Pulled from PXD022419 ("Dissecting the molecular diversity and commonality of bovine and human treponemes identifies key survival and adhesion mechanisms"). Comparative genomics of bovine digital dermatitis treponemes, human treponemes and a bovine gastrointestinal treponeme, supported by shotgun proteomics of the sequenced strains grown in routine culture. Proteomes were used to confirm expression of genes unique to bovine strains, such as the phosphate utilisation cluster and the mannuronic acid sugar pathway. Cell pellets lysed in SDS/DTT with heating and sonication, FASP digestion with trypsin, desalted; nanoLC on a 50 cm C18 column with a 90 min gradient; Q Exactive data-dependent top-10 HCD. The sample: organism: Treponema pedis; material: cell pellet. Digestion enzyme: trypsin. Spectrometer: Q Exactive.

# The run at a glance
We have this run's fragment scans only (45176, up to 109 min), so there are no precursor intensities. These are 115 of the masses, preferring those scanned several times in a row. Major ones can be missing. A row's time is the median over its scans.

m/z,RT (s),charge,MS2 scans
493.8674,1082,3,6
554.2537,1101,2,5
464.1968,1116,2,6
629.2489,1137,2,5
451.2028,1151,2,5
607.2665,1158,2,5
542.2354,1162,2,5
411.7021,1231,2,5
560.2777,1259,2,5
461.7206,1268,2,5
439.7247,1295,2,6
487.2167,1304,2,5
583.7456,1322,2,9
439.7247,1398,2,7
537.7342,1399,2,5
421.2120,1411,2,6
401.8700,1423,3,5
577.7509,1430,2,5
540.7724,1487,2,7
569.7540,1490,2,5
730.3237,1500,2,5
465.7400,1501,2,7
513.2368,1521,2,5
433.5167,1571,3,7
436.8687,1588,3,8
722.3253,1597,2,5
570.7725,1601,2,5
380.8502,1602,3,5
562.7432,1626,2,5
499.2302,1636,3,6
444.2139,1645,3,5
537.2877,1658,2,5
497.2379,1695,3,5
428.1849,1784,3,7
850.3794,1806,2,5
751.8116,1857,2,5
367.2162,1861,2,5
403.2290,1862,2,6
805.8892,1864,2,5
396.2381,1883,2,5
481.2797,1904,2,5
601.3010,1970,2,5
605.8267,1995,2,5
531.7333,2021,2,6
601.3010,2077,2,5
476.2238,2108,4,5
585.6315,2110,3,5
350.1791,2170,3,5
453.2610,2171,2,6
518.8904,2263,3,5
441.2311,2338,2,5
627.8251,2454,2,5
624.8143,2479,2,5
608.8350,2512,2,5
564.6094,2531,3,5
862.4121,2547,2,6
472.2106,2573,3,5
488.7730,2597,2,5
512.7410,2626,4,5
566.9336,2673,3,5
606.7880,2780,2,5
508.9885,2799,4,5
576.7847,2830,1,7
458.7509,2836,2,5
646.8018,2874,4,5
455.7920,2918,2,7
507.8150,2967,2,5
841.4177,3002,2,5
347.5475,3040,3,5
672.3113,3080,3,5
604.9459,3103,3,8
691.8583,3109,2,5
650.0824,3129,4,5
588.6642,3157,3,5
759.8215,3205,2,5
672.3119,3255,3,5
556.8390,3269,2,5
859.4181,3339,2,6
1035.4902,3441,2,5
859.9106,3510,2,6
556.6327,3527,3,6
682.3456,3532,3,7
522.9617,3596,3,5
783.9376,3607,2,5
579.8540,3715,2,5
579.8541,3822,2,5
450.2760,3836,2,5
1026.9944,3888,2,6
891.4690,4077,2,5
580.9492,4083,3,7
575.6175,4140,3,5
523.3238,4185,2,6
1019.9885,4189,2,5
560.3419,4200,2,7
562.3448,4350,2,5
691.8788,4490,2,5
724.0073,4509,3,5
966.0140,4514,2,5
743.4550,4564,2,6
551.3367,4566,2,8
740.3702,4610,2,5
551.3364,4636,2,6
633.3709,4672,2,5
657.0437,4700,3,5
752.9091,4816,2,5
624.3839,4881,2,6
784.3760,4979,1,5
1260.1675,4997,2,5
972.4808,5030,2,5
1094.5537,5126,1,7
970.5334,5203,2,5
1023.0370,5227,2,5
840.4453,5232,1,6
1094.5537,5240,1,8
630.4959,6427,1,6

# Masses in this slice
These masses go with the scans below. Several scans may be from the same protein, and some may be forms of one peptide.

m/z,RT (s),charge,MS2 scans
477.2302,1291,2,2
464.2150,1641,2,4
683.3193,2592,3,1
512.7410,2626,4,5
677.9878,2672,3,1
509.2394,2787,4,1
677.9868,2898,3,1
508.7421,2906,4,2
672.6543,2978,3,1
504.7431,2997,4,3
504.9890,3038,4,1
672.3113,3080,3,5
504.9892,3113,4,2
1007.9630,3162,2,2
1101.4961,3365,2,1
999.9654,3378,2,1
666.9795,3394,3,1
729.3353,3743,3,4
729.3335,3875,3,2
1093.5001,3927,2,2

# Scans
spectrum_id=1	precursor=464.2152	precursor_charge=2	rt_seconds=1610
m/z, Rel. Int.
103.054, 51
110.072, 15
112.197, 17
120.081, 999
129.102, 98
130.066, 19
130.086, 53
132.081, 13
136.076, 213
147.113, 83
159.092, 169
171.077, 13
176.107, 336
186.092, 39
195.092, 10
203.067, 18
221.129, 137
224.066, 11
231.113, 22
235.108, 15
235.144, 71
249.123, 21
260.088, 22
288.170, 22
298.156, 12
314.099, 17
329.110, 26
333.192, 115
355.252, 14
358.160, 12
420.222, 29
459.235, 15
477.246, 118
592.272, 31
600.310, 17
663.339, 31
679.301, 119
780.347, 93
Proposed peptide: FTSN[+0.9840]GSWK
Match probability: 0.99
Protein: Major outer sheath protein (TPE_2758, S5ZXI9, Treponema pedis)
Annotated peaks:
  120.081 immonium F
  129.102 y1-H2O
  130.086 y1-NH3
  147.113 y1
  159.092 immonium W
  203.067 int(SN[+0.9840])
  221.129 a2
  231.113 b2-H2O
  249.123 b2
  260.088 int(SN[+0.9840]G)
  333.192 y2
  420.222 y3
  459.235 y4-H2O
  477.246 y4
  592.272 y5
  679.301 y6
  780.347 y7

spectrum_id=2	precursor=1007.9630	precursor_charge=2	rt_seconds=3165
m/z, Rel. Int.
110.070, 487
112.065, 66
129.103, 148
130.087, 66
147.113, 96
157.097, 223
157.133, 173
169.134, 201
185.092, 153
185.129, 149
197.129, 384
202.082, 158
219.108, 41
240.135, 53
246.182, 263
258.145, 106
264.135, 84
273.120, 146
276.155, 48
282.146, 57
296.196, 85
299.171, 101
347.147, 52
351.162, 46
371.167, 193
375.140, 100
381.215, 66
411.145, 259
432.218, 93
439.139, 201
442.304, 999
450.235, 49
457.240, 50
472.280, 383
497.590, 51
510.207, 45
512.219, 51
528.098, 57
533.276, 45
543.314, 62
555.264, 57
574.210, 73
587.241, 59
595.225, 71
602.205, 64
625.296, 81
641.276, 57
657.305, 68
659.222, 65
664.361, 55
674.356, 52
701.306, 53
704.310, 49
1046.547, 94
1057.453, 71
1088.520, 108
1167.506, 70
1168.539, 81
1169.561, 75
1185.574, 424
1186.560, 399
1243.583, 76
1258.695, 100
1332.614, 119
Proposed peptide: M[+15.9949]N[-17.0265]GHYGLGIDFHMAPVEK
Match probability: 0.70
Competing matches: another sequence or form, probability 0.30
Protein: Major outer sheath protein (TPE_2758, S5ZXI9, Treponema pedis), if the peptide is right
Annotated peaks:
  110.070 immonium H
  129.103 y1-H2O
  130.087 y1-NH3
  147.113 y1
  258.145 y2-H2O
  276.155 y2
  375.140 b4-CH4SO
  411.145 a4
  439.139 b4
  472.280 y4
  543.314 y5
  574.210 a5
  595.225 b6-CH4SO
  602.205 b5
  659.222 b6
  674.356 y6
  1057.453 b10
  1169.561 y10-NH3

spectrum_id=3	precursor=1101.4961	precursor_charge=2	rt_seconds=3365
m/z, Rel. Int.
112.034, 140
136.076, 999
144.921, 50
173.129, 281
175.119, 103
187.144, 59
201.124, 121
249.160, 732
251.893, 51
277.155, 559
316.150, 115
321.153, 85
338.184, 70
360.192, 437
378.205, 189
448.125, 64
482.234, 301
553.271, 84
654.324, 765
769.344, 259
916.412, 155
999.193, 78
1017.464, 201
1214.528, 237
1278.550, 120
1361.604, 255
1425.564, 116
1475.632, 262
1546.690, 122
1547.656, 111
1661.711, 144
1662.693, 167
Proposed peptide: YLTVDANFNM[+15.9949]TFDTAGSYR
Match probability: 0.99
Protein: Major outer sheath protein (TPE_2758, S5ZXI9, Treponema pedis)
Annotated peaks:
  136.076 immonium Y
  173.129 int(TV-CO)
  175.119 y1
  201.124 int(TV)
  249.160 a2
  277.155 b2
  316.150 int(TVD)
  321.153 y2-NH3
  338.184 y2
  360.192 b3-H2O
  378.205 b3
  482.234 y4
  553.271 y5
  654.324 y6
  769.344 y7
  916.412 y8
  1017.464 y9
  1278.550 y11
  1361.604 y12-CH4SO
  1546.690 y14-CH4SO
  1661.711 y15-CH4SO

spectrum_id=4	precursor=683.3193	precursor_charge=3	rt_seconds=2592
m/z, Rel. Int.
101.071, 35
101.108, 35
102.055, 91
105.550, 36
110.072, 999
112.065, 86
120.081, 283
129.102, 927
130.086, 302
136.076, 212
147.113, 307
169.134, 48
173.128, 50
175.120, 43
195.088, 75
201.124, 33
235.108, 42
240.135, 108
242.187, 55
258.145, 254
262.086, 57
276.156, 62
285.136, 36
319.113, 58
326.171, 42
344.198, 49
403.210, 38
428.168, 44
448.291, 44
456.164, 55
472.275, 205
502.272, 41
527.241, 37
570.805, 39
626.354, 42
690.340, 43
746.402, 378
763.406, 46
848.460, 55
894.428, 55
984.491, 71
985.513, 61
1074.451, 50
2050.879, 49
Proposed peptide: M[+15.9949]NGHYGLGIDFHM[+15.9949]APVEK
Match probability: 0.90
Protein: Major outer sheath protein (TPE_2758, S5ZXI9, Treponema pedis)
Annotated peaks:
  101.108 immonium K
  102.055 immonium E
  110.072 immonium H
  120.081 immonium F
  129.102 y1-H2O
  130.086 y1-NH3
  136.076 immonium Y
  147.113 y1
  195.088 int(GH)
  258.145 y2-H2O
  262.086 b2
  276.156 y2
  285.136 int(FH)
  319.113 b3
  326.171 int(PVE)
  428.168 a4
  456.164 b4
  472.275 y4
  626.354 y6-CH4SO
  690.340 y6
  763.406 y7-CH4SO
  1074.451 b10

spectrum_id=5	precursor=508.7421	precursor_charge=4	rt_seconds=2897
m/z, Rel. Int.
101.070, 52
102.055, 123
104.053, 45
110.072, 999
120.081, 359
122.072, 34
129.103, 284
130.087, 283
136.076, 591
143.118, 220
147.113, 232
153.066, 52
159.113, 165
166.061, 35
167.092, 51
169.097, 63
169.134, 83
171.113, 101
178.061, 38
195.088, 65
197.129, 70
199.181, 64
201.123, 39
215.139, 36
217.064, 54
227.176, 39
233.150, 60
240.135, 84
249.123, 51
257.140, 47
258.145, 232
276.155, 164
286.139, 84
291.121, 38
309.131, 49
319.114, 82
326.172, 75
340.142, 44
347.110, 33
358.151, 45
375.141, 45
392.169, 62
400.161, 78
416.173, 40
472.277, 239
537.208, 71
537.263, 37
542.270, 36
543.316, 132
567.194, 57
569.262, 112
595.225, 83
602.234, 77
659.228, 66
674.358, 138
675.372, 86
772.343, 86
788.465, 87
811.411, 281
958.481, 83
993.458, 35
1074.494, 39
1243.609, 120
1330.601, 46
Against scan 4, this peptide measures about 16.00 Da lighter. Shared peaks include that scan's y1, y2 and y4. Shifted by that mass: scan 4's y6 to 674.358.
Proposed peptide: M[+15.9949]NGHYGLGIDFHMAPVEK
Match probability: 0.99
Protein: Major outer sheath protein (TPE_2758, S5ZXI9, Treponema pedis)
Annotated peaks:
  102.055 immonium E
  104.053 immonium M
  110.072 immonium H
  120.081 immonium F
  129.103 y1-H2O
  130.087 y1-NH3
  136.076 immonium Y
  143.118 int(GL-CO)
  147.113 y1
  167.092 int(GH-CO)
  169.097 int(AP)
  169.134 int(PV-CO)
  171.113 int(GL)
  195.088 int(GH)
  197.129 int(PV)
  258.145 y2-H2O
  276.155 y2
  286.139 int(GID)
  309.131 int(NGH)
  326.172 int(PVE)
  340.142 int(HMA)
  358.151 int(GHY)
  392.169 b4-CH4SO
  400.161 int(DFH)
  416.173 int(FHM)
  472.277 y4
  537.263 y9++
  543.316 y5
  659.228 b6-NH3
  674.358 y6
  811.411 y7
  958.481 y8
  1243.609 y11

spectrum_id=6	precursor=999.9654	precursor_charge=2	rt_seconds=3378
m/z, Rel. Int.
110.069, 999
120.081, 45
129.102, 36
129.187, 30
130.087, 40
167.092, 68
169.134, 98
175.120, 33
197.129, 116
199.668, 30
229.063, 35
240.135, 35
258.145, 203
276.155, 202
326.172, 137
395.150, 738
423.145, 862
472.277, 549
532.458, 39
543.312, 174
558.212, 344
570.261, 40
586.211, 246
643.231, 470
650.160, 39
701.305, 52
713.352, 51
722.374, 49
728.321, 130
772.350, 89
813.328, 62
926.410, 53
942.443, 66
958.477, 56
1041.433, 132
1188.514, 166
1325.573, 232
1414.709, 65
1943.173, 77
Compared with scan 5, this peptide measures about 33.02 Da lighter. The peaks in common include that scan's y2, y4, y5 and y8.
Proposed peptide: MN[-17.0265]GHYGLGIDFHMAPVEK
Match probability: 0.75
Competing matches: another sequence or form, probability 0.25
Protein: Major outer sheath protein (TPE_2758, S5ZXI9, Treponema pedis), if the peptide is right
Annotated peaks:
  110.069 immonium H
  120.081 immonium F
  129.102 y1-H2O
  130.087 y1-NH3
  169.134 int(PV-CO)
  197.129 int(PV)
  229.063 b2
  258.145 y2-H2O
  276.155 y2
  326.172 int(PVE)
  395.150 a4
  423.145 b4
  472.277 y4
  543.312 y5
  558.212 a5
  586.211 b5
  643.231 b6
  813.328 b8
  926.410 b9
  958.477 y8
  1041.433 b10
  1188.514 b11
  1325.573 b12

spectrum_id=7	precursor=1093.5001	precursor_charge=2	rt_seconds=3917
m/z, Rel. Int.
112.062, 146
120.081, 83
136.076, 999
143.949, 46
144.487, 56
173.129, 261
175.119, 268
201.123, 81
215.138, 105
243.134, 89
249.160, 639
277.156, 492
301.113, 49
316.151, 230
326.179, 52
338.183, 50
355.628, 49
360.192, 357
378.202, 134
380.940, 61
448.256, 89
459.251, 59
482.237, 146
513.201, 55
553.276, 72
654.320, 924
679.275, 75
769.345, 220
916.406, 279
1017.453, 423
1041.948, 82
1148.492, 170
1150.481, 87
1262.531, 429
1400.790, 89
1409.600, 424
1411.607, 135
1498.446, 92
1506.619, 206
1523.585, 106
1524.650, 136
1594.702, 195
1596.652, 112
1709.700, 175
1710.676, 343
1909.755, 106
Against scan 3, this peptide measures about 15.99 Da lighter. The peaks in common include scan 3's y1, y2, y4, y5, y6, y7, y8 and y9. Shifted by that mass: that scan's y11 to 1262.531.
Proposed peptide: YLTVDANFNMTFDTAGSYR
Match probability: 0.99
Protein: Major outer sheath protein (TPE_2758, S5ZXI9, Treponema pedis)
Annotated peaks:
  120.081 immonium F
  136.076 immonium Y
  173.129 int(TV-CO)
  175.119 y1
  201.123 int(TV)
  215.138 int(LT)
  249.160 a2
  277.156 b2
  301.113 int(DAN)
  316.151 int(TVD)
  338.183 y2
  360.192 b3-H2O
  378.202 b3
  459.251 b4-H2O
  482.237 y4
  553.276 y5
  654.320 y6
  769.345 y7
  916.406 y8
  1017.453 y9
  1148.492 y10
  1262.531 y11
  1409.600 y12
  1506.619 y13-NH3
  1594.702 y14
  1709.700 y15

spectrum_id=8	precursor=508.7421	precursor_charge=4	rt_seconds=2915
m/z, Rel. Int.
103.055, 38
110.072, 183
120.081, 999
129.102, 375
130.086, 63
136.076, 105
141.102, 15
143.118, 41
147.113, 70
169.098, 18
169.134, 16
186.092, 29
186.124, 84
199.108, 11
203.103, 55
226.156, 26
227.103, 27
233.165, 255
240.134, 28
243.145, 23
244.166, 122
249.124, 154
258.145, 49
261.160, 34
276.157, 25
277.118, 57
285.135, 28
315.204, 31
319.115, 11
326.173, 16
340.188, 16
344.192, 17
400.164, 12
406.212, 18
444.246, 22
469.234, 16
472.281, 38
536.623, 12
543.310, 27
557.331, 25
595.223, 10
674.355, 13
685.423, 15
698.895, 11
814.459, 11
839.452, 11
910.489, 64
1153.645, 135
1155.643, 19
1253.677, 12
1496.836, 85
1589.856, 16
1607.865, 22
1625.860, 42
Same precursor as scan 5 and at about the same time. Shared peaks include scan 5's y1, y2, y4, y5 and y6.
Proposed peptide: M[+15.9949]NGHYGLGIDFHMAPVEK
Match probability: 0.90
Protein: Major outer sheath protein (TPE_2758, S5ZXI9, Treponema pedis)
Annotated peaks:
  110.072 immonium H
  120.081 immonium F
  129.102 y1-H2O
  130.086 y1-NH3
  136.076 immonium Y
  141.102 int(AP-CO)
  147.113 y1
  169.098 int(AP)
  258.145 y2-H2O
  276.157 y2
  285.135 int(FH)
  326.173 int(PVE)
  400.164 int(DFH)
  406.212 y7++
  472.281 y4
  543.310 y5
  674.355 y6

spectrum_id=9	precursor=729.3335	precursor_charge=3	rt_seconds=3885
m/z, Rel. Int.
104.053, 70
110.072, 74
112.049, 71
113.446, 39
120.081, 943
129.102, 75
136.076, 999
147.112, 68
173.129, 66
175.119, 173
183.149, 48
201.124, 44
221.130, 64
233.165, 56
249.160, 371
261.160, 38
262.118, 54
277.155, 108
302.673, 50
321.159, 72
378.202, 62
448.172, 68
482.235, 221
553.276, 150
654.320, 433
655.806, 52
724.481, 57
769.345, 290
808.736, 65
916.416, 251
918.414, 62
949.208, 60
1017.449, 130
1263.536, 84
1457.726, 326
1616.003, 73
Same neutral mass as scan 7, at another charge. Shared peaks include scan 7's b2, b3, y1, y4, y5, y6, y7 and y8.
Proposed peptide: YLTVDANFNMTFDTAGSYR
Match probability: 0.99
Protein: Major outer sheath protein (TPE_2758, S5ZXI9, Treponema pedis)
Annotated peaks:
  104.053 immonium M
  120.081 immonium F
  136.076 immonium Y
  173.129 int(TV-CO)
  175.119 y1
  201.124 int(TV)
  249.160 a2
  262.118 int(NF)
  277.155 b2
  321.159 y2-NH3
  378.202 b3
  482.235 y4
  553.276 y5
  654.320 y6
  769.345 y7
  916.416 y8

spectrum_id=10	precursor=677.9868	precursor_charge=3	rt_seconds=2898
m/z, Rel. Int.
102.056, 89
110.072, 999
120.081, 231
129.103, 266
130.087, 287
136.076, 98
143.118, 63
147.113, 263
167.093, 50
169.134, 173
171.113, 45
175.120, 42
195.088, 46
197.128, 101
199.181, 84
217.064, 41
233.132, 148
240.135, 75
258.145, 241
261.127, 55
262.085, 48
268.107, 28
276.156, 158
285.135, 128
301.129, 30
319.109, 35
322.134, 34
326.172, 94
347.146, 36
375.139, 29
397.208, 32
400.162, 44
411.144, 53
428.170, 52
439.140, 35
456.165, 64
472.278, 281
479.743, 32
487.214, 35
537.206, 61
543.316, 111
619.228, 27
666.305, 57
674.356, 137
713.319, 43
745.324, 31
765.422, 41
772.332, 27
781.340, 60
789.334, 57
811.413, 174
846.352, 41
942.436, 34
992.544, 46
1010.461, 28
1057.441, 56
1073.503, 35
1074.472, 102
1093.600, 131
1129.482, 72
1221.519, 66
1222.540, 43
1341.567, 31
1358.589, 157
Same neutral mass as scan 5, in a different charge state and at about the same time. Recurring here: scan 5's y1, y2, y4, y5, y6 and y7.
Proposed peptide: M[+15.9949]NGHYGLGIDFHMAPVEK
Match probability: 0.99
Protein: Major outer sheath protein (TPE_2758, S5ZXI9, Treponema pedis)
Annotated peaks:
  102.056 immonium E
  110.072 immonium H
  120.081 immonium F
  129.103 y1-H2O
  130.087 y1-NH3
  136.076 immonium Y
  143.118 int(GL-CO)
  147.113 y1
  167.093 int(GH-CO)
  169.134 int(PV-CO)
  171.113 int(GL)
  195.088 int(GH)
  197.128 int(PV)
  258.145 y2-H2O
  262.085 b2
  276.156 y2
  285.135 int(FH)
  301.129 int(HY)
  319.109 b3
  326.172 int(PVE)
  397.208 y7-H2O++
  400.162 int(DFH)
  428.170 a4
  439.140 b4-NH3
  456.165 b4
  472.278 y4
  479.743 y8++
  487.214 int(FHMA)
  543.316 y5
  619.228 b5
  674.356 y6
  745.324 b13++
  772.332 b14-NH3++
  789.334 b7
  811.413 y7
  846.352 b8
  1057.441 b10-NH3
  1073.503 y9
  1074.472 b10
  1221.519 b11
  1341.567 b12-NH3
  1358.589 b12

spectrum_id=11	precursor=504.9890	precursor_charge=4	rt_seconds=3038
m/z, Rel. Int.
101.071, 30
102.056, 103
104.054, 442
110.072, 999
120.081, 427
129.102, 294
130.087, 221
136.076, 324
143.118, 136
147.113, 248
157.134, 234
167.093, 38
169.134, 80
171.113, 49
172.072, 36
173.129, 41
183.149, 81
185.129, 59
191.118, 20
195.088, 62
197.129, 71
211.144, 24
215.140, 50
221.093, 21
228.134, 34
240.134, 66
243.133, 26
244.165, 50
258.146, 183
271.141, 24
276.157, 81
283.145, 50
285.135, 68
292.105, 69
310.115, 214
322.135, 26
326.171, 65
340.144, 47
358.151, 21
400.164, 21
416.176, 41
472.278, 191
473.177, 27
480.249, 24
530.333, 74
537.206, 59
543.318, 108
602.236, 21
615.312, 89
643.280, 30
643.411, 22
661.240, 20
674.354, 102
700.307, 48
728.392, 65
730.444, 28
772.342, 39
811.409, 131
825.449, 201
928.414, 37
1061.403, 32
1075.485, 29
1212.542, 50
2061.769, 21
Against scan 10, the neutral mass is about 15.01 Da lighter. The peaks in common include scan 10's y1, y2, y4, y5, y6 and y7.
Proposed peptide: MN[+0.9840]GHYGLGIDFHMAPVEK
Match probability: 0.85
Competing matches: another sequence or form, probability 0.15
Protein: Major outer sheath protein (TPE_2758, S5ZXI9, Treponema pedis)
Annotated peaks:
  102.056 immonium E
  104.054 immonium M
  110.072 immonium H
  120.081 immonium F
  129.102 y1-H2O
  130.087 y1-NH3
  136.076 immonium Y
  143.118 int(GL-CO)
  147.113 y1
  167.093 int(GH-CO)
  169.134 int(PV-CO)
  171.113 int(GL)
  195.088 int(GH)
  197.129 int(PV)
  221.093 int(YG)
  228.134 int(GLG)
  258.146 y2-H2O
  271.141 y7+++
  276.157 y2
  285.135 int(FH)
  310.115 int(N[+0.9840]GH)
  326.171 int(PVE)
  340.144 int(HMA)
  358.151 int(GHY)
  400.164 int(DFH)
  416.176 b8++
  472.278 y4
  473.177 int(N[+0.9840]GHY)
  543.318 y5
  661.240 b6
  674.354 y6
  811.409 y7

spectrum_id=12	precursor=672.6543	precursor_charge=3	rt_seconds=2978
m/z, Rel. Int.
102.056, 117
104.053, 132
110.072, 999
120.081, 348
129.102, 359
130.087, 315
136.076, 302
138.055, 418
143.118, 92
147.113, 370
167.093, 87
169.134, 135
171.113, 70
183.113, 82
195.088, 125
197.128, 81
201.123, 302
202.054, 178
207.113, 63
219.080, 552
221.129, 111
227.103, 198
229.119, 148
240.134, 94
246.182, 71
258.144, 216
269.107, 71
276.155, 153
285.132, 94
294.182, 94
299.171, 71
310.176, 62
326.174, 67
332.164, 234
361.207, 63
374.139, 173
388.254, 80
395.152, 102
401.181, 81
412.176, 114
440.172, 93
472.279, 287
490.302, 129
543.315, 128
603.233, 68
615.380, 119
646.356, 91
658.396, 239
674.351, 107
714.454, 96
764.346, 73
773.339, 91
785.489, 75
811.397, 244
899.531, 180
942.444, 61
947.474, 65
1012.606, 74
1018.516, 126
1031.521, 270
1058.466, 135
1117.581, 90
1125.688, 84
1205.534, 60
Against scan 11, the neutral mass is about 0.99 Da lighter. Recurring here: that scan's y1, y2, y4, y5, y6 and y7.
Proposed peptide: MNGHYGLGIDFHMAPVEK
Match probability: 0.99
Protein: Major outer sheath protein (TPE_2758, S5ZXI9, Treponema pedis)
Annotated peaks:
  102.056 immonium E
  104.053 immonium M
  110.072 immonium H
  120.081 immonium F
  129.102 y1-H2O
  130.087 y1-NH3
  136.076 immonium Y
  147.113 y1
  258.144 y2-H2O
  276.155 y2
  412.176 a4
  440.172 b4
  472.279 y4
  543.315 y5
  603.233 b5
  674.351 y6
  773.339 b7
  811.397 y7
  1058.466 b10
  1205.534 b11
Probable co-eluting peptide: AM[+15.9949]LLNAVGGIAVAK (2+), giving b2 219.080, b3 332.164, y4 388.254, y7 615.380, y8 714.454, y9 785.489, y10 899.531, y11 1012.606

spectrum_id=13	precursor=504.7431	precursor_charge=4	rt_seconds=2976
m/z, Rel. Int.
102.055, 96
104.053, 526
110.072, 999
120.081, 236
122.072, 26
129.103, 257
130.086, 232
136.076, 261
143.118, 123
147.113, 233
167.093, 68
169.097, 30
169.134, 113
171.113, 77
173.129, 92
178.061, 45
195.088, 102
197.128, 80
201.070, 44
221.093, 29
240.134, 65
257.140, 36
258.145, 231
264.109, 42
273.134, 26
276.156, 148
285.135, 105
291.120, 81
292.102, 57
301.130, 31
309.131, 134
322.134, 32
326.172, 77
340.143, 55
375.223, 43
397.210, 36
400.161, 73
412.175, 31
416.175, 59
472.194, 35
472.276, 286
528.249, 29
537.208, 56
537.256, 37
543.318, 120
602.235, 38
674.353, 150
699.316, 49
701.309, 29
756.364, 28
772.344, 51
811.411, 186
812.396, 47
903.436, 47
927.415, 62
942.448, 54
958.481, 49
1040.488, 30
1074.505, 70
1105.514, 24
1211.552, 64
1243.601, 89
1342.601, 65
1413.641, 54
Same neutral mass as scan 12, in a different charge state and at about the same time. The peaks in common include scan 12's y1, y2, y4, y5, y6 and y7.
Proposed peptide: MNGHYGLGIDFHMAPVEK
Match probability: 0.99
Protein: Major outer sheath protein (TPE_2758, S5ZXI9, Treponema pedis)
Annotated peaks:
  102.055 immonium E
  104.053 immonium M
  110.072 immonium H
  120.081 immonium F
  129.103 y1-H2O
  130.086 y1-NH3
  136.076 immonium Y
  143.118 int(GL-CO)
  147.113 y1
  167.093 int(GH-CO)
  169.097 int(AP)
  169.134 int(PV-CO)
  171.113 int(GL)
  195.088 int(GH)
  197.128 int(PV)
  221.093 int(YG)
  257.140 int(FH-CO)
  258.145 y2-H2O
  273.134 int(HY-CO)
  276.156 y2
  285.135 int(FH)
  301.130 int(HY)
  309.131 int(NGH)
  326.172 int(PVE)
  340.143 int(HMA)
  375.223 y3
  397.210 y7-H2O++
  400.161 int(DFH)
  416.175 int(FHM)
  472.194 int(NGHY)
  472.276 y4
  528.249 y9-H2O++
  537.256 y9++
  543.318 y5
  674.353 y6
  811.411 y7
  958.481 y8
  1243.601 y11
  1342.601 b12

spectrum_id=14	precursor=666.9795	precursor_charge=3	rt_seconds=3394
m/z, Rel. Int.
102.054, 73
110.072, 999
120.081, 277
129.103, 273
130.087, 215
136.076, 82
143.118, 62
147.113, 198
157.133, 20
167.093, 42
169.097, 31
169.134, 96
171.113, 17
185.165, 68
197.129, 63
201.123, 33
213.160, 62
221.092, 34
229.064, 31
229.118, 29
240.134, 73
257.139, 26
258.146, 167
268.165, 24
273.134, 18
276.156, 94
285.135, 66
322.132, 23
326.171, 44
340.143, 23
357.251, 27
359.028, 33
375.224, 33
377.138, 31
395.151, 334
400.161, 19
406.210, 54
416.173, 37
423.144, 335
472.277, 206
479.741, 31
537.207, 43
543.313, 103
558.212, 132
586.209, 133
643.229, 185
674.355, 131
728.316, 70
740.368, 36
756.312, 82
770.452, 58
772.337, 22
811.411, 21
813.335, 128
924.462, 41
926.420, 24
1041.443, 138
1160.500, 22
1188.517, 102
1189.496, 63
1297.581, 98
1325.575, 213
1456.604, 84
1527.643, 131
Against scan 12, the neutral mass is about 17.02 Da lighter. Recurring here: that scan's y1, y2, y4, y5, y6 and y7. Moved by the same mass: that scan's b4 to 423.144, b5 to 586.209, b7 to 756.312, b10 to 1041.443, b11 to 1188.517.
Proposed peptide: MN[-17.0265]GHYGLGIDFHMAPVEK
Match probability: 0.70
Competing matches: another sequence or form, probability 0.30
Protein: Major outer sheath protein (TPE_2758, S5ZXI9, Treponema pedis), if the peptide is right
Annotated peaks:
  102.054 immonium E
  110.072 immonium H
  120.081 immonium F
  129.103 y1-H2O
  130.087 y1-NH3
  136.076 immonium Y
  143.118 int(GL-CO)
  147.113 y1
  169.097 int(AP)
  169.134 int(PV-CO)
  171.113 int(GL)
  197.129 int(PV)
  201.123 int(ID-CO)
  221.092 int(YG)
  229.064 b2
  229.118 int(ID)
  257.139 int(FH-CO)
  258.146 y2-H2O
  268.165 int(APV)
  276.156 y2
  285.135 int(FH)
  326.171 int(PVE)
  340.143 int(HMA)
  375.224 y3
  395.151 a4
  400.161 int(DFH)
  406.210 y7++
  416.173 int(FHM)
  423.144 b4
  472.277 y4
  479.741 y8++
  543.313 y5
  558.212 a5
  586.209 b5
  643.229 b6
  674.355 y6
  728.316 a7
  756.312 b7
  811.411 y7
  813.335 b8
  926.420 b9
  1041.443 b10
  1188.517 b11
  1297.581 a12
  1325.575 b12
  1456.604 b13
  1527.643 b14

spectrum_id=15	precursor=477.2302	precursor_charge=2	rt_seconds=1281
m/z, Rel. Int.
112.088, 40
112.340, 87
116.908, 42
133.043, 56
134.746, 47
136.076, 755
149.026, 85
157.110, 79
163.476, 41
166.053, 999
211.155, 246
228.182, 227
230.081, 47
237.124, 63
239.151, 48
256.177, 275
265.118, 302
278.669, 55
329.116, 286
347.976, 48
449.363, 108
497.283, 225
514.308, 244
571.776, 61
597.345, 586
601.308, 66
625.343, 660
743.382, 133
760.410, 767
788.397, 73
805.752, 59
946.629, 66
Proposed peptide: RVPSGQYM[+15.9949]
Match probability: 0.98
Protein: Major outer sheath protein (TPE_2758, S5ZXI9, Treponema pedis)
Annotated peaks:
  112.088 immonium R-NH3
  136.076 immonium Y
  166.053 y1
  228.182 a2
  239.151 b2-NH3
  256.177 b2
  265.118 y2-CH4SO
  329.116 y2
  497.283 b5
  597.345 a6
  625.343 b6
  760.410 a7
  788.397 b7

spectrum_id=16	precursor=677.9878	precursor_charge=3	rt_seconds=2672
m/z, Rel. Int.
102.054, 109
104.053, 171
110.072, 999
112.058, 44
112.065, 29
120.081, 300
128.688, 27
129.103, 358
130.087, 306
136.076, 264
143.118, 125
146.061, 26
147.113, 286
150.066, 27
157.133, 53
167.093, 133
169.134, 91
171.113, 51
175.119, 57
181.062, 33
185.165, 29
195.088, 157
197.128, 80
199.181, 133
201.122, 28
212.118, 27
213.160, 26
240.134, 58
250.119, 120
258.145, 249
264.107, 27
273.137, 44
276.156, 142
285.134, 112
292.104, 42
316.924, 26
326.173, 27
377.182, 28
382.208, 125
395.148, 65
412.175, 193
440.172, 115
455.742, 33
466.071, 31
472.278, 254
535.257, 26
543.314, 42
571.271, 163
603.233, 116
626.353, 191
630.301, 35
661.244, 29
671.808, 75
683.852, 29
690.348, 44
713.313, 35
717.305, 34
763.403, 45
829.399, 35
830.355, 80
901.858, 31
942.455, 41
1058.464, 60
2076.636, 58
Same neutral mass as scan 5, at another charge, but 4 min earlier. A modification may sit on another residue here, which would move the fragments between the two sites. Recurring here: that scan's y1, y2, y4 and y5.
Proposed peptide: MNGHYGLGIDFHM[+15.9949]APVEK
Match probability: 0.99
Protein: Major outer sheath protein (TPE_2758, S5ZXI9, Treponema pedis)
Annotated peaks:
  102.054 immonium E
  104.053 immonium M
  110.072 immonium H
  120.081 immonium F
  129.103 y1-H2O
  130.087 y1-NH3
  136.076 immonium Y
  143.118 int(GL-CO)
  147.113 y1
  167.093 int(GH-CO)
  169.134 int(PV-CO)
  171.113 int(GL)
  195.088 int(GH)
  197.128 int(PV)
  258.145 y2-H2O
  276.156 y2
  285.134 int(FH)
  326.173 int(PVE)
  412.175 a4
  440.172 b4
  472.278 y4
  543.314 y5
  603.233 b5
  626.353 y6-CH4SO
  630.301 y11++
  671.808 b12++
  690.348 y6
  830.355 b8
  942.455 y17-NH3++
  1058.464 b10

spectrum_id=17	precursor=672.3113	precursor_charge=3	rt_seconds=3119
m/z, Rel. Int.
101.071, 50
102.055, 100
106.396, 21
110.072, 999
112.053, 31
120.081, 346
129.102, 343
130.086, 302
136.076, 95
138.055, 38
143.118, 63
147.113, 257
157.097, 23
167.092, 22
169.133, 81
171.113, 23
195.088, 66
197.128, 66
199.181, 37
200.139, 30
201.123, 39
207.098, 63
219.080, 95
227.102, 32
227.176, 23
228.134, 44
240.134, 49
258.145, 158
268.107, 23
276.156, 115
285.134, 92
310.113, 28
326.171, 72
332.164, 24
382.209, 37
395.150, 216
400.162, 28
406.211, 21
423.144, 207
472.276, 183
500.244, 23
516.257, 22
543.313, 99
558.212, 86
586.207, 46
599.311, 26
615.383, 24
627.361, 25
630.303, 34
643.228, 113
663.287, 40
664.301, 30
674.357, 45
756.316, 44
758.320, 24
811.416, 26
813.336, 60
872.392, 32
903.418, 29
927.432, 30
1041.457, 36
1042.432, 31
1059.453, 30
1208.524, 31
Relative to scan 10, this peptide measures about 17.03 Da lighter. The peaks in common include that scan's y1, y2, y4 and y5.
Proposed peptide: MN[-17.0265]GHYGLGIDFHM[+15.9949]APVEK
Match probability: 0.70
Competing matches: another sequence or form, probability 0.30
Protein: Major outer sheath protein (TPE_2758, S5ZXI9, Treponema pedis), if the peptide is right
Annotated peaks:
  102.055 immonium E
  110.072 immonium H
  120.081 immonium F
  129.102 y1-H2O
  130.086 y1-NH3
  136.076 immonium Y
  143.118 int(GL-CO)
  147.113 y1
  167.092 int(GH-CO)
  169.133 int(PV-CO)
  171.113 int(GL)
  195.088 int(GH)
  197.128 int(PV)
  219.080 int(M[+15.9949]A)
  228.134 int(GLG)
  258.145 y2-H2O
  276.156 y2
  285.134 int(FH)
  326.171 int(PVE)
  395.150 a4
  400.162 int(DFH)
  423.144 b4
  472.276 y4
  543.313 y5
  558.212 a5
  586.207 b5
  630.303 y11++
  643.228 b6
  663.287 b12++
  756.316 b7
  813.336 b8
  1041.457 b10

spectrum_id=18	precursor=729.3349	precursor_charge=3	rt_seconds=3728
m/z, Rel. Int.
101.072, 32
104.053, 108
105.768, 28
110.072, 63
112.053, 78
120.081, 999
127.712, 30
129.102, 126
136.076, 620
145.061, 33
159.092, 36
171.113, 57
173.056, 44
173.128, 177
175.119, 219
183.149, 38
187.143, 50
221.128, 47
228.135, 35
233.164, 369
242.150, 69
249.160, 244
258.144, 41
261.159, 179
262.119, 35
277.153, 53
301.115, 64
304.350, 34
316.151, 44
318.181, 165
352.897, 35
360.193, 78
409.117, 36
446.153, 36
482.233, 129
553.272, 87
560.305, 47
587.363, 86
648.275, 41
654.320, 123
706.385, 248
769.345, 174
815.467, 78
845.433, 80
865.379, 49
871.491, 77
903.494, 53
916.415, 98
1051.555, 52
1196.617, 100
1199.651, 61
The same neutral mass as scan 7, at another charge, but 3 min earlier. The peaks in common include that scan's b2, y1, y4, y5, y6, y7 and y8.
Proposed peptide: YLTVDANFNMTFDTAGSYR
Match probability: 0.90
Protein: Major outer sheath protein (TPE_2758, S5ZXI9, Treponema pedis)
Annotated peaks:
  104.053 immonium M
  120.081 immonium F
  136.076 immonium Y
  145.061 int(GS)
  175.119 y1
  249.160 a2
  262.119 int(NF)
  277.153 b2
  301.115 int(DAN)
  316.151 int(TVD)
  360.193 b3-H2O
  482.233 y4
  553.272 y5
  654.320 y6
  769.345 y7
  916.415 y8

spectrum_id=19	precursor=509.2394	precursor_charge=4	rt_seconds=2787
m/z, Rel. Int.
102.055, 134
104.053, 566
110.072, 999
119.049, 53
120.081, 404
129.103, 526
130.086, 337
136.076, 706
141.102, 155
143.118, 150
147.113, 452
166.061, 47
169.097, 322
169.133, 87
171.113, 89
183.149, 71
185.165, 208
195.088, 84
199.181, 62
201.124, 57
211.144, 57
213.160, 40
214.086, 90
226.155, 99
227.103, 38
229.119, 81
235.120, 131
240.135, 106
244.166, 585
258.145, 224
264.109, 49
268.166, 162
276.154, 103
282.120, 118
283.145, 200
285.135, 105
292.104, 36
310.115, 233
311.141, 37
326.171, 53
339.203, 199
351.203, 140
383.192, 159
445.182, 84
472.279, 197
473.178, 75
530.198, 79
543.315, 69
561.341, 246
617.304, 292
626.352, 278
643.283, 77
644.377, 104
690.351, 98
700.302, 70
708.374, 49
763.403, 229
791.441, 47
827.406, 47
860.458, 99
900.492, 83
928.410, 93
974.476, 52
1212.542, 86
Proposed peptide: MN[+0.9840]GHYGLGIDFHM[+15.9949]APVEK as its M+1 isotope
Match probability: 0.90
Protein: Major outer sheath protein (TPE_2758, S5ZXI9, Treponema pedis)
Annotated peaks:
  102.055 immonium E
  104.053 immonium M
  110.072 immonium H
  120.081 immonium F
  129.103 y1-H2O
  130.086 y1-NH3
  136.076 immonium Y
  147.113 y1
  258.145 y2-H2O
  268.166 int(APV)
  276.154 y2
  310.115 int(N[+0.9840]GH)
  326.171 int(PVE)
  472.279 y4
  473.178 int(N[+0.9840]GHY)
  543.315 y5
  626.352 y6-CH4SO
  690.351 y6
  827.406 y7
  974.476 y8

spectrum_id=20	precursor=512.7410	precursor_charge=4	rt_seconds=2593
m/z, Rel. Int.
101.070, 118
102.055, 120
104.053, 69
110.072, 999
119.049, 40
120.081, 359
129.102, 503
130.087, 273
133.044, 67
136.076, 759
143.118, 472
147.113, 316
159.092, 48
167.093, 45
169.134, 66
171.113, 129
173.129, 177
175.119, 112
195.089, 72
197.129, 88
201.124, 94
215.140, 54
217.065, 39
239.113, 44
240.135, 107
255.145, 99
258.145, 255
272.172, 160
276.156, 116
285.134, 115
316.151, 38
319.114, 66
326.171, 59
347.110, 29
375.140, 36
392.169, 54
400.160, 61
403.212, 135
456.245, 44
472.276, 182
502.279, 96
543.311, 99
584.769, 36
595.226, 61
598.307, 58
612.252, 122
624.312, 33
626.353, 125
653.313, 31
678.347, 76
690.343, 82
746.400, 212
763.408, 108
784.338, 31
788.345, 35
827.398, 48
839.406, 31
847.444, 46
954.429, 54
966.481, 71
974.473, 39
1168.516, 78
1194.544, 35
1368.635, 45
The same neutral mass as scan 4, at another charge and at about the same time. Shared peaks include scan 4's y1, y2, y4 and y6.
Proposed peptide: M[+15.9949]NGHYGLGIDFHM[+15.9949]APVEK
Match probability: 0.90
Protein: Major outer sheath protein (TPE_2758, S5ZXI9, Treponema pedis)
Annotated peaks:
  102.055 immonium E
  104.053 immonium M
  110.072 immonium H
  120.081 immonium F
  129.102 y1-H2O
  130.087 y1-NH3
  136.076 immonium Y
  143.118 int(GL-CO)
  147.113 y1
  167.093 int(GH-CO)
  169.134 int(PV-CO)
  171.113 int(GL)
  195.089 int(GH)
  197.129 int(PV)
  258.145 y2-H2O
  276.156 y2
  285.134 int(FH)
  326.171 int(PVE)
  392.169 b4-CH4SO
  400.160 int(DFH)
  472.276 y4
  543.311 y5
  612.252 b6-CH4SO
  626.353 y6-CH4SO
  678.347 y12-NH3++
  690.343 y6
  763.408 y7-CH4SO
  827.398 y7
  974.473 y8

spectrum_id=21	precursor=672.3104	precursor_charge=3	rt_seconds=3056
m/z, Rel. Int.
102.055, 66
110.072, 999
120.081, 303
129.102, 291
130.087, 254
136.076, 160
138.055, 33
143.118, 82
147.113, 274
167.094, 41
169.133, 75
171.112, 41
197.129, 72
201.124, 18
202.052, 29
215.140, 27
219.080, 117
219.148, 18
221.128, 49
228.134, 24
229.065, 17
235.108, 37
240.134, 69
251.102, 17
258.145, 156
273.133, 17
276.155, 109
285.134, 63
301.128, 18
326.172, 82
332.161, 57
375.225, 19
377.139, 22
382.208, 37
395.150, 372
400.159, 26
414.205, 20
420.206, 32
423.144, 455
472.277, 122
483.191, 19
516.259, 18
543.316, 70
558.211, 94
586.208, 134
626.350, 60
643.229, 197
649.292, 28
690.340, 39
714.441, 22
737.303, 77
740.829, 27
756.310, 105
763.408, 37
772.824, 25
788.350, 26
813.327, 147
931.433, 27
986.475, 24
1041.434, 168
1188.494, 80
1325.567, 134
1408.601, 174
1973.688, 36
Relative to scan 10, this peptide measures about 17.03 Da lighter. Shared peaks include scan 10's y1, y2, y4 and y5.
Proposed peptide: MN[-17.0265]GHYGLGIDFHM[+15.9949]APVEK
Match probability: 0.70
Competing matches: another sequence or form, probability 0.30
Protein: Major outer sheath protein (TPE_2758, S5ZXI9, Treponema pedis), if the peptide is right
Annotated peaks:
  102.055 immonium E
  110.072 immonium H
  120.081 immonium F
  129.102 y1-H2O
  130.087 y1-NH3
  136.076 immonium Y
  143.118 int(GL-CO)
  147.113 y1
  169.133 int(PV-CO)
  171.112 int(GL)
  197.129 int(PV)
  219.080 int(M[+15.9949]A)
  228.134 int(GLG)
  229.065 b2
  258.145 y2-H2O
  273.133 int(HY-CO)
  276.155 y2
  285.134 int(FH)
  301.128 int(HY)
  326.172 int(PVE)
  375.225 y3
  382.208 y7-CH4SO++
  395.150 a4
  400.159 int(DFH)
  414.205 y7++
  423.144 b4
  472.277 y4
  543.316 y5
  558.211 a5
  586.208 b5
  626.350 y6-CH4SO
  643.229 b6
  690.340 y6
  756.310 b7
  763.408 y7-CH4SO
  813.327 b8
  1041.434 b10
  1188.494 b11
  1325.567 b12
  1408.601 b13-CH4SO

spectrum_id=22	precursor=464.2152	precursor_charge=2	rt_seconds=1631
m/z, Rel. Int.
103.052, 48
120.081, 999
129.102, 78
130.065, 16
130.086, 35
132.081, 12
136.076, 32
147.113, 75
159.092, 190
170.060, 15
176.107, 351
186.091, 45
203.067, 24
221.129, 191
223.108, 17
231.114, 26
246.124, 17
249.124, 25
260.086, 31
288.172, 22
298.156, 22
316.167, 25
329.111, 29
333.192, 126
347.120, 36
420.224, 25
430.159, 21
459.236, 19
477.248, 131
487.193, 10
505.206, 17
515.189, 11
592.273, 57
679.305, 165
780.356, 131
The same precursor as scan 1 and at about the same time. The peaks in common include that scan's b2, y1, y2, y3, y4, y5, y6 and y7.
Proposed peptide: FTSN[+0.9840]GSWK
Match probability: 0.99
Protein: Major outer sheath protein (TPE_2758, S5ZXI9, Treponema pedis)
Annotated peaks:
  120.081 immonium F
  129.102 y1-H2O
  130.086 y1-NH3
  147.113 y1
  159.092 immonium W
  203.067 int(SN[+0.9840])
  221.129 a2
  231.114 b2-H2O
  249.124 b2
  260.086 int(SN[+0.9840]G)
  316.167 y2-NH3
  333.192 y2
  347.120 int(SN[+0.9840]GS)
  420.224 y3
  459.236 y4-H2O
  477.248 y4
  592.273 y5
  679.305 y6
  780.356 y7

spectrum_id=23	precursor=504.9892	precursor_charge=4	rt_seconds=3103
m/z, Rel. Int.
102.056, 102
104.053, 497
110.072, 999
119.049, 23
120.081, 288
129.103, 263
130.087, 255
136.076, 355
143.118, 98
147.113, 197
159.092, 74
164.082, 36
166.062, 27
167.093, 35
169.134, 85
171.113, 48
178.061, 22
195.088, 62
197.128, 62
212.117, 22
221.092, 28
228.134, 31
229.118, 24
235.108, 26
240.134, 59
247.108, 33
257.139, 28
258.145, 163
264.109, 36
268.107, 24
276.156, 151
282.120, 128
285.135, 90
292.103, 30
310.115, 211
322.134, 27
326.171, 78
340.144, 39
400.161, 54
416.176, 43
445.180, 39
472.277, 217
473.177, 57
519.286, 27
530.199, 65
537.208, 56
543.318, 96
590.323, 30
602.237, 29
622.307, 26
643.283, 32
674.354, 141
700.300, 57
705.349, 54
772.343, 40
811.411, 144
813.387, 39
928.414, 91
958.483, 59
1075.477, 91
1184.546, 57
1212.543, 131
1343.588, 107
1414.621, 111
The same precursor as scan 11. Recurring here: scan 11's b8++, y1, y2, y4, y5, y6 and y7.
Proposed peptide: MN[+0.9840]GHYGLGIDFHMAPVEK
Match probability: 0.90
Protein: Major outer sheath protein (TPE_2758, S5ZXI9, Treponema pedis)
Annotated peaks:
  102.056 immonium E
  104.053 immonium M
  110.072 immonium H
  120.081 immonium F
  129.103 y1-H2O
  130.087 y1-NH3
  136.076 immonium Y
  143.118 int(GL-CO)
  147.113 y1
  167.093 int(GH-CO)
  169.134 int(PV-CO)
  171.113 int(GL)
  195.088 int(GH)
  197.128 int(PV)
  221.092 int(YG)
  228.134 int(GLG)
  229.118 int(ID)
  257.139 int(FH-CO)
  258.145 y2-H2O
  276.156 y2
  285.135 int(FH)
  310.115 int(N[+0.9840]GH)
  326.171 int(PVE)
  340.144 int(HMA)
  400.161 int(DFH)
  416.176 b8++
  472.277 y4
  473.177 int(N[+0.9840]GHY)
  543.318 y5
  622.307 y11++
  674.354 y6
  811.411 y7
  958.483 y8
  1343.588 b12

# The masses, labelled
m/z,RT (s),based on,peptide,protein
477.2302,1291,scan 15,RVPSGQYM[+15.9949],Major outer sheath protein (S5ZXI9)
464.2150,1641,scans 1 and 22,FTSN[+0.9840]GSWK,Major outer sheath protein (S5ZXI9)
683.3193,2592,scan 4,M[+15.9949]NGHYGLGIDFHM[+15.9949]APVEK,Major outer sheath protein (S5ZXI9)
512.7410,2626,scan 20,M[+15.9949]NGHYGLGIDFHM[+15.9949]APVEK,Major outer sheath protein (S5ZXI9)
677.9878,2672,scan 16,MNGHYGLGIDFHM[+15.9949]APVEK,Major outer sheath protein (S5ZXI9)
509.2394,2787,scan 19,MN[+0.9840]GHYGLGIDFHM[+15.9949]APVEK as its M+1 isotope,Major outer sheath protein (S5ZXI9)
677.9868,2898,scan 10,M[+15.9949]NGHYGLGIDFHMAPVEK,Major outer sheath protein (S5ZXI9)
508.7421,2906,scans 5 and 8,M[+15.9949]NGHYGLGIDFHMAPVEK,Major outer sheath protein (S5ZXI9)
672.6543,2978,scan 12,MNGHYGLGIDFHMAPVEK,Major outer sheath protein (S5ZXI9)
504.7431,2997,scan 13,MNGHYGLGIDFHMAPVEK,Major outer sheath protein (S5ZXI9)
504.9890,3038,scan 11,MN[+0.9840]GHYGLGIDFHMAPVEK,Major outer sheath protein (S5ZXI9)
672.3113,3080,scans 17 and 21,MN[-17.0265]GHYGLGIDFHM[+15.9949]APVEK (uncertain),"Major outer sheath protein (S5ZXI9), if the peptide is right"
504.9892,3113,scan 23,MN[+0.9840]GHYGLGIDFHMAPVEK,Major outer sheath protein (S5ZXI9)
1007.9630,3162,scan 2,M[+15.9949]N[-17.0265]GHYGLGIDFHMAPVEK (uncertain),"Major outer sheath protein (S5ZXI9), if the peptide is right"
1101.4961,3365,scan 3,YLTVDANFNM[+15.9949]TFDTAGSYR,Major outer sheath protein (S5ZXI9)
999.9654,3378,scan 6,MN[-17.0265]GHYGLGIDFHMAPVEK (uncertain),"Major outer sheath protein (S5ZXI9), if the peptide is right"
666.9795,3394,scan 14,MN[-17.0265]GHYGLGIDFHMAPVEK (uncertain),"Major outer sheath protein (S5ZXI9), if the peptide is right"
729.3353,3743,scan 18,YLTVDANFNMTFDTAGSYR,Major outer sheath protein (S5ZXI9)
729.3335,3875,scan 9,YLTVDANFNMTFDTAGSYR,Major outer sheath protein (S5ZXI9)
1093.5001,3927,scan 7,YLTVDANFNMTFDTAGSYR,Major outer sheath protein (S5ZXI9)

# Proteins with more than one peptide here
- Scans 1, 3, 4, 5, 7, 8, 9, 10, 11, 12, 13, 15, 16, 18, 19, 20, 22 and 23: 4 peptides of Major outer sheath protein (TPE_2758, S5ZXI9, Treponema pedis). These scans cover residues 165-172, 223-230 and 241-277 of its 553 residues. Scans 2, 6, 14, 17 and 21 may belong here too.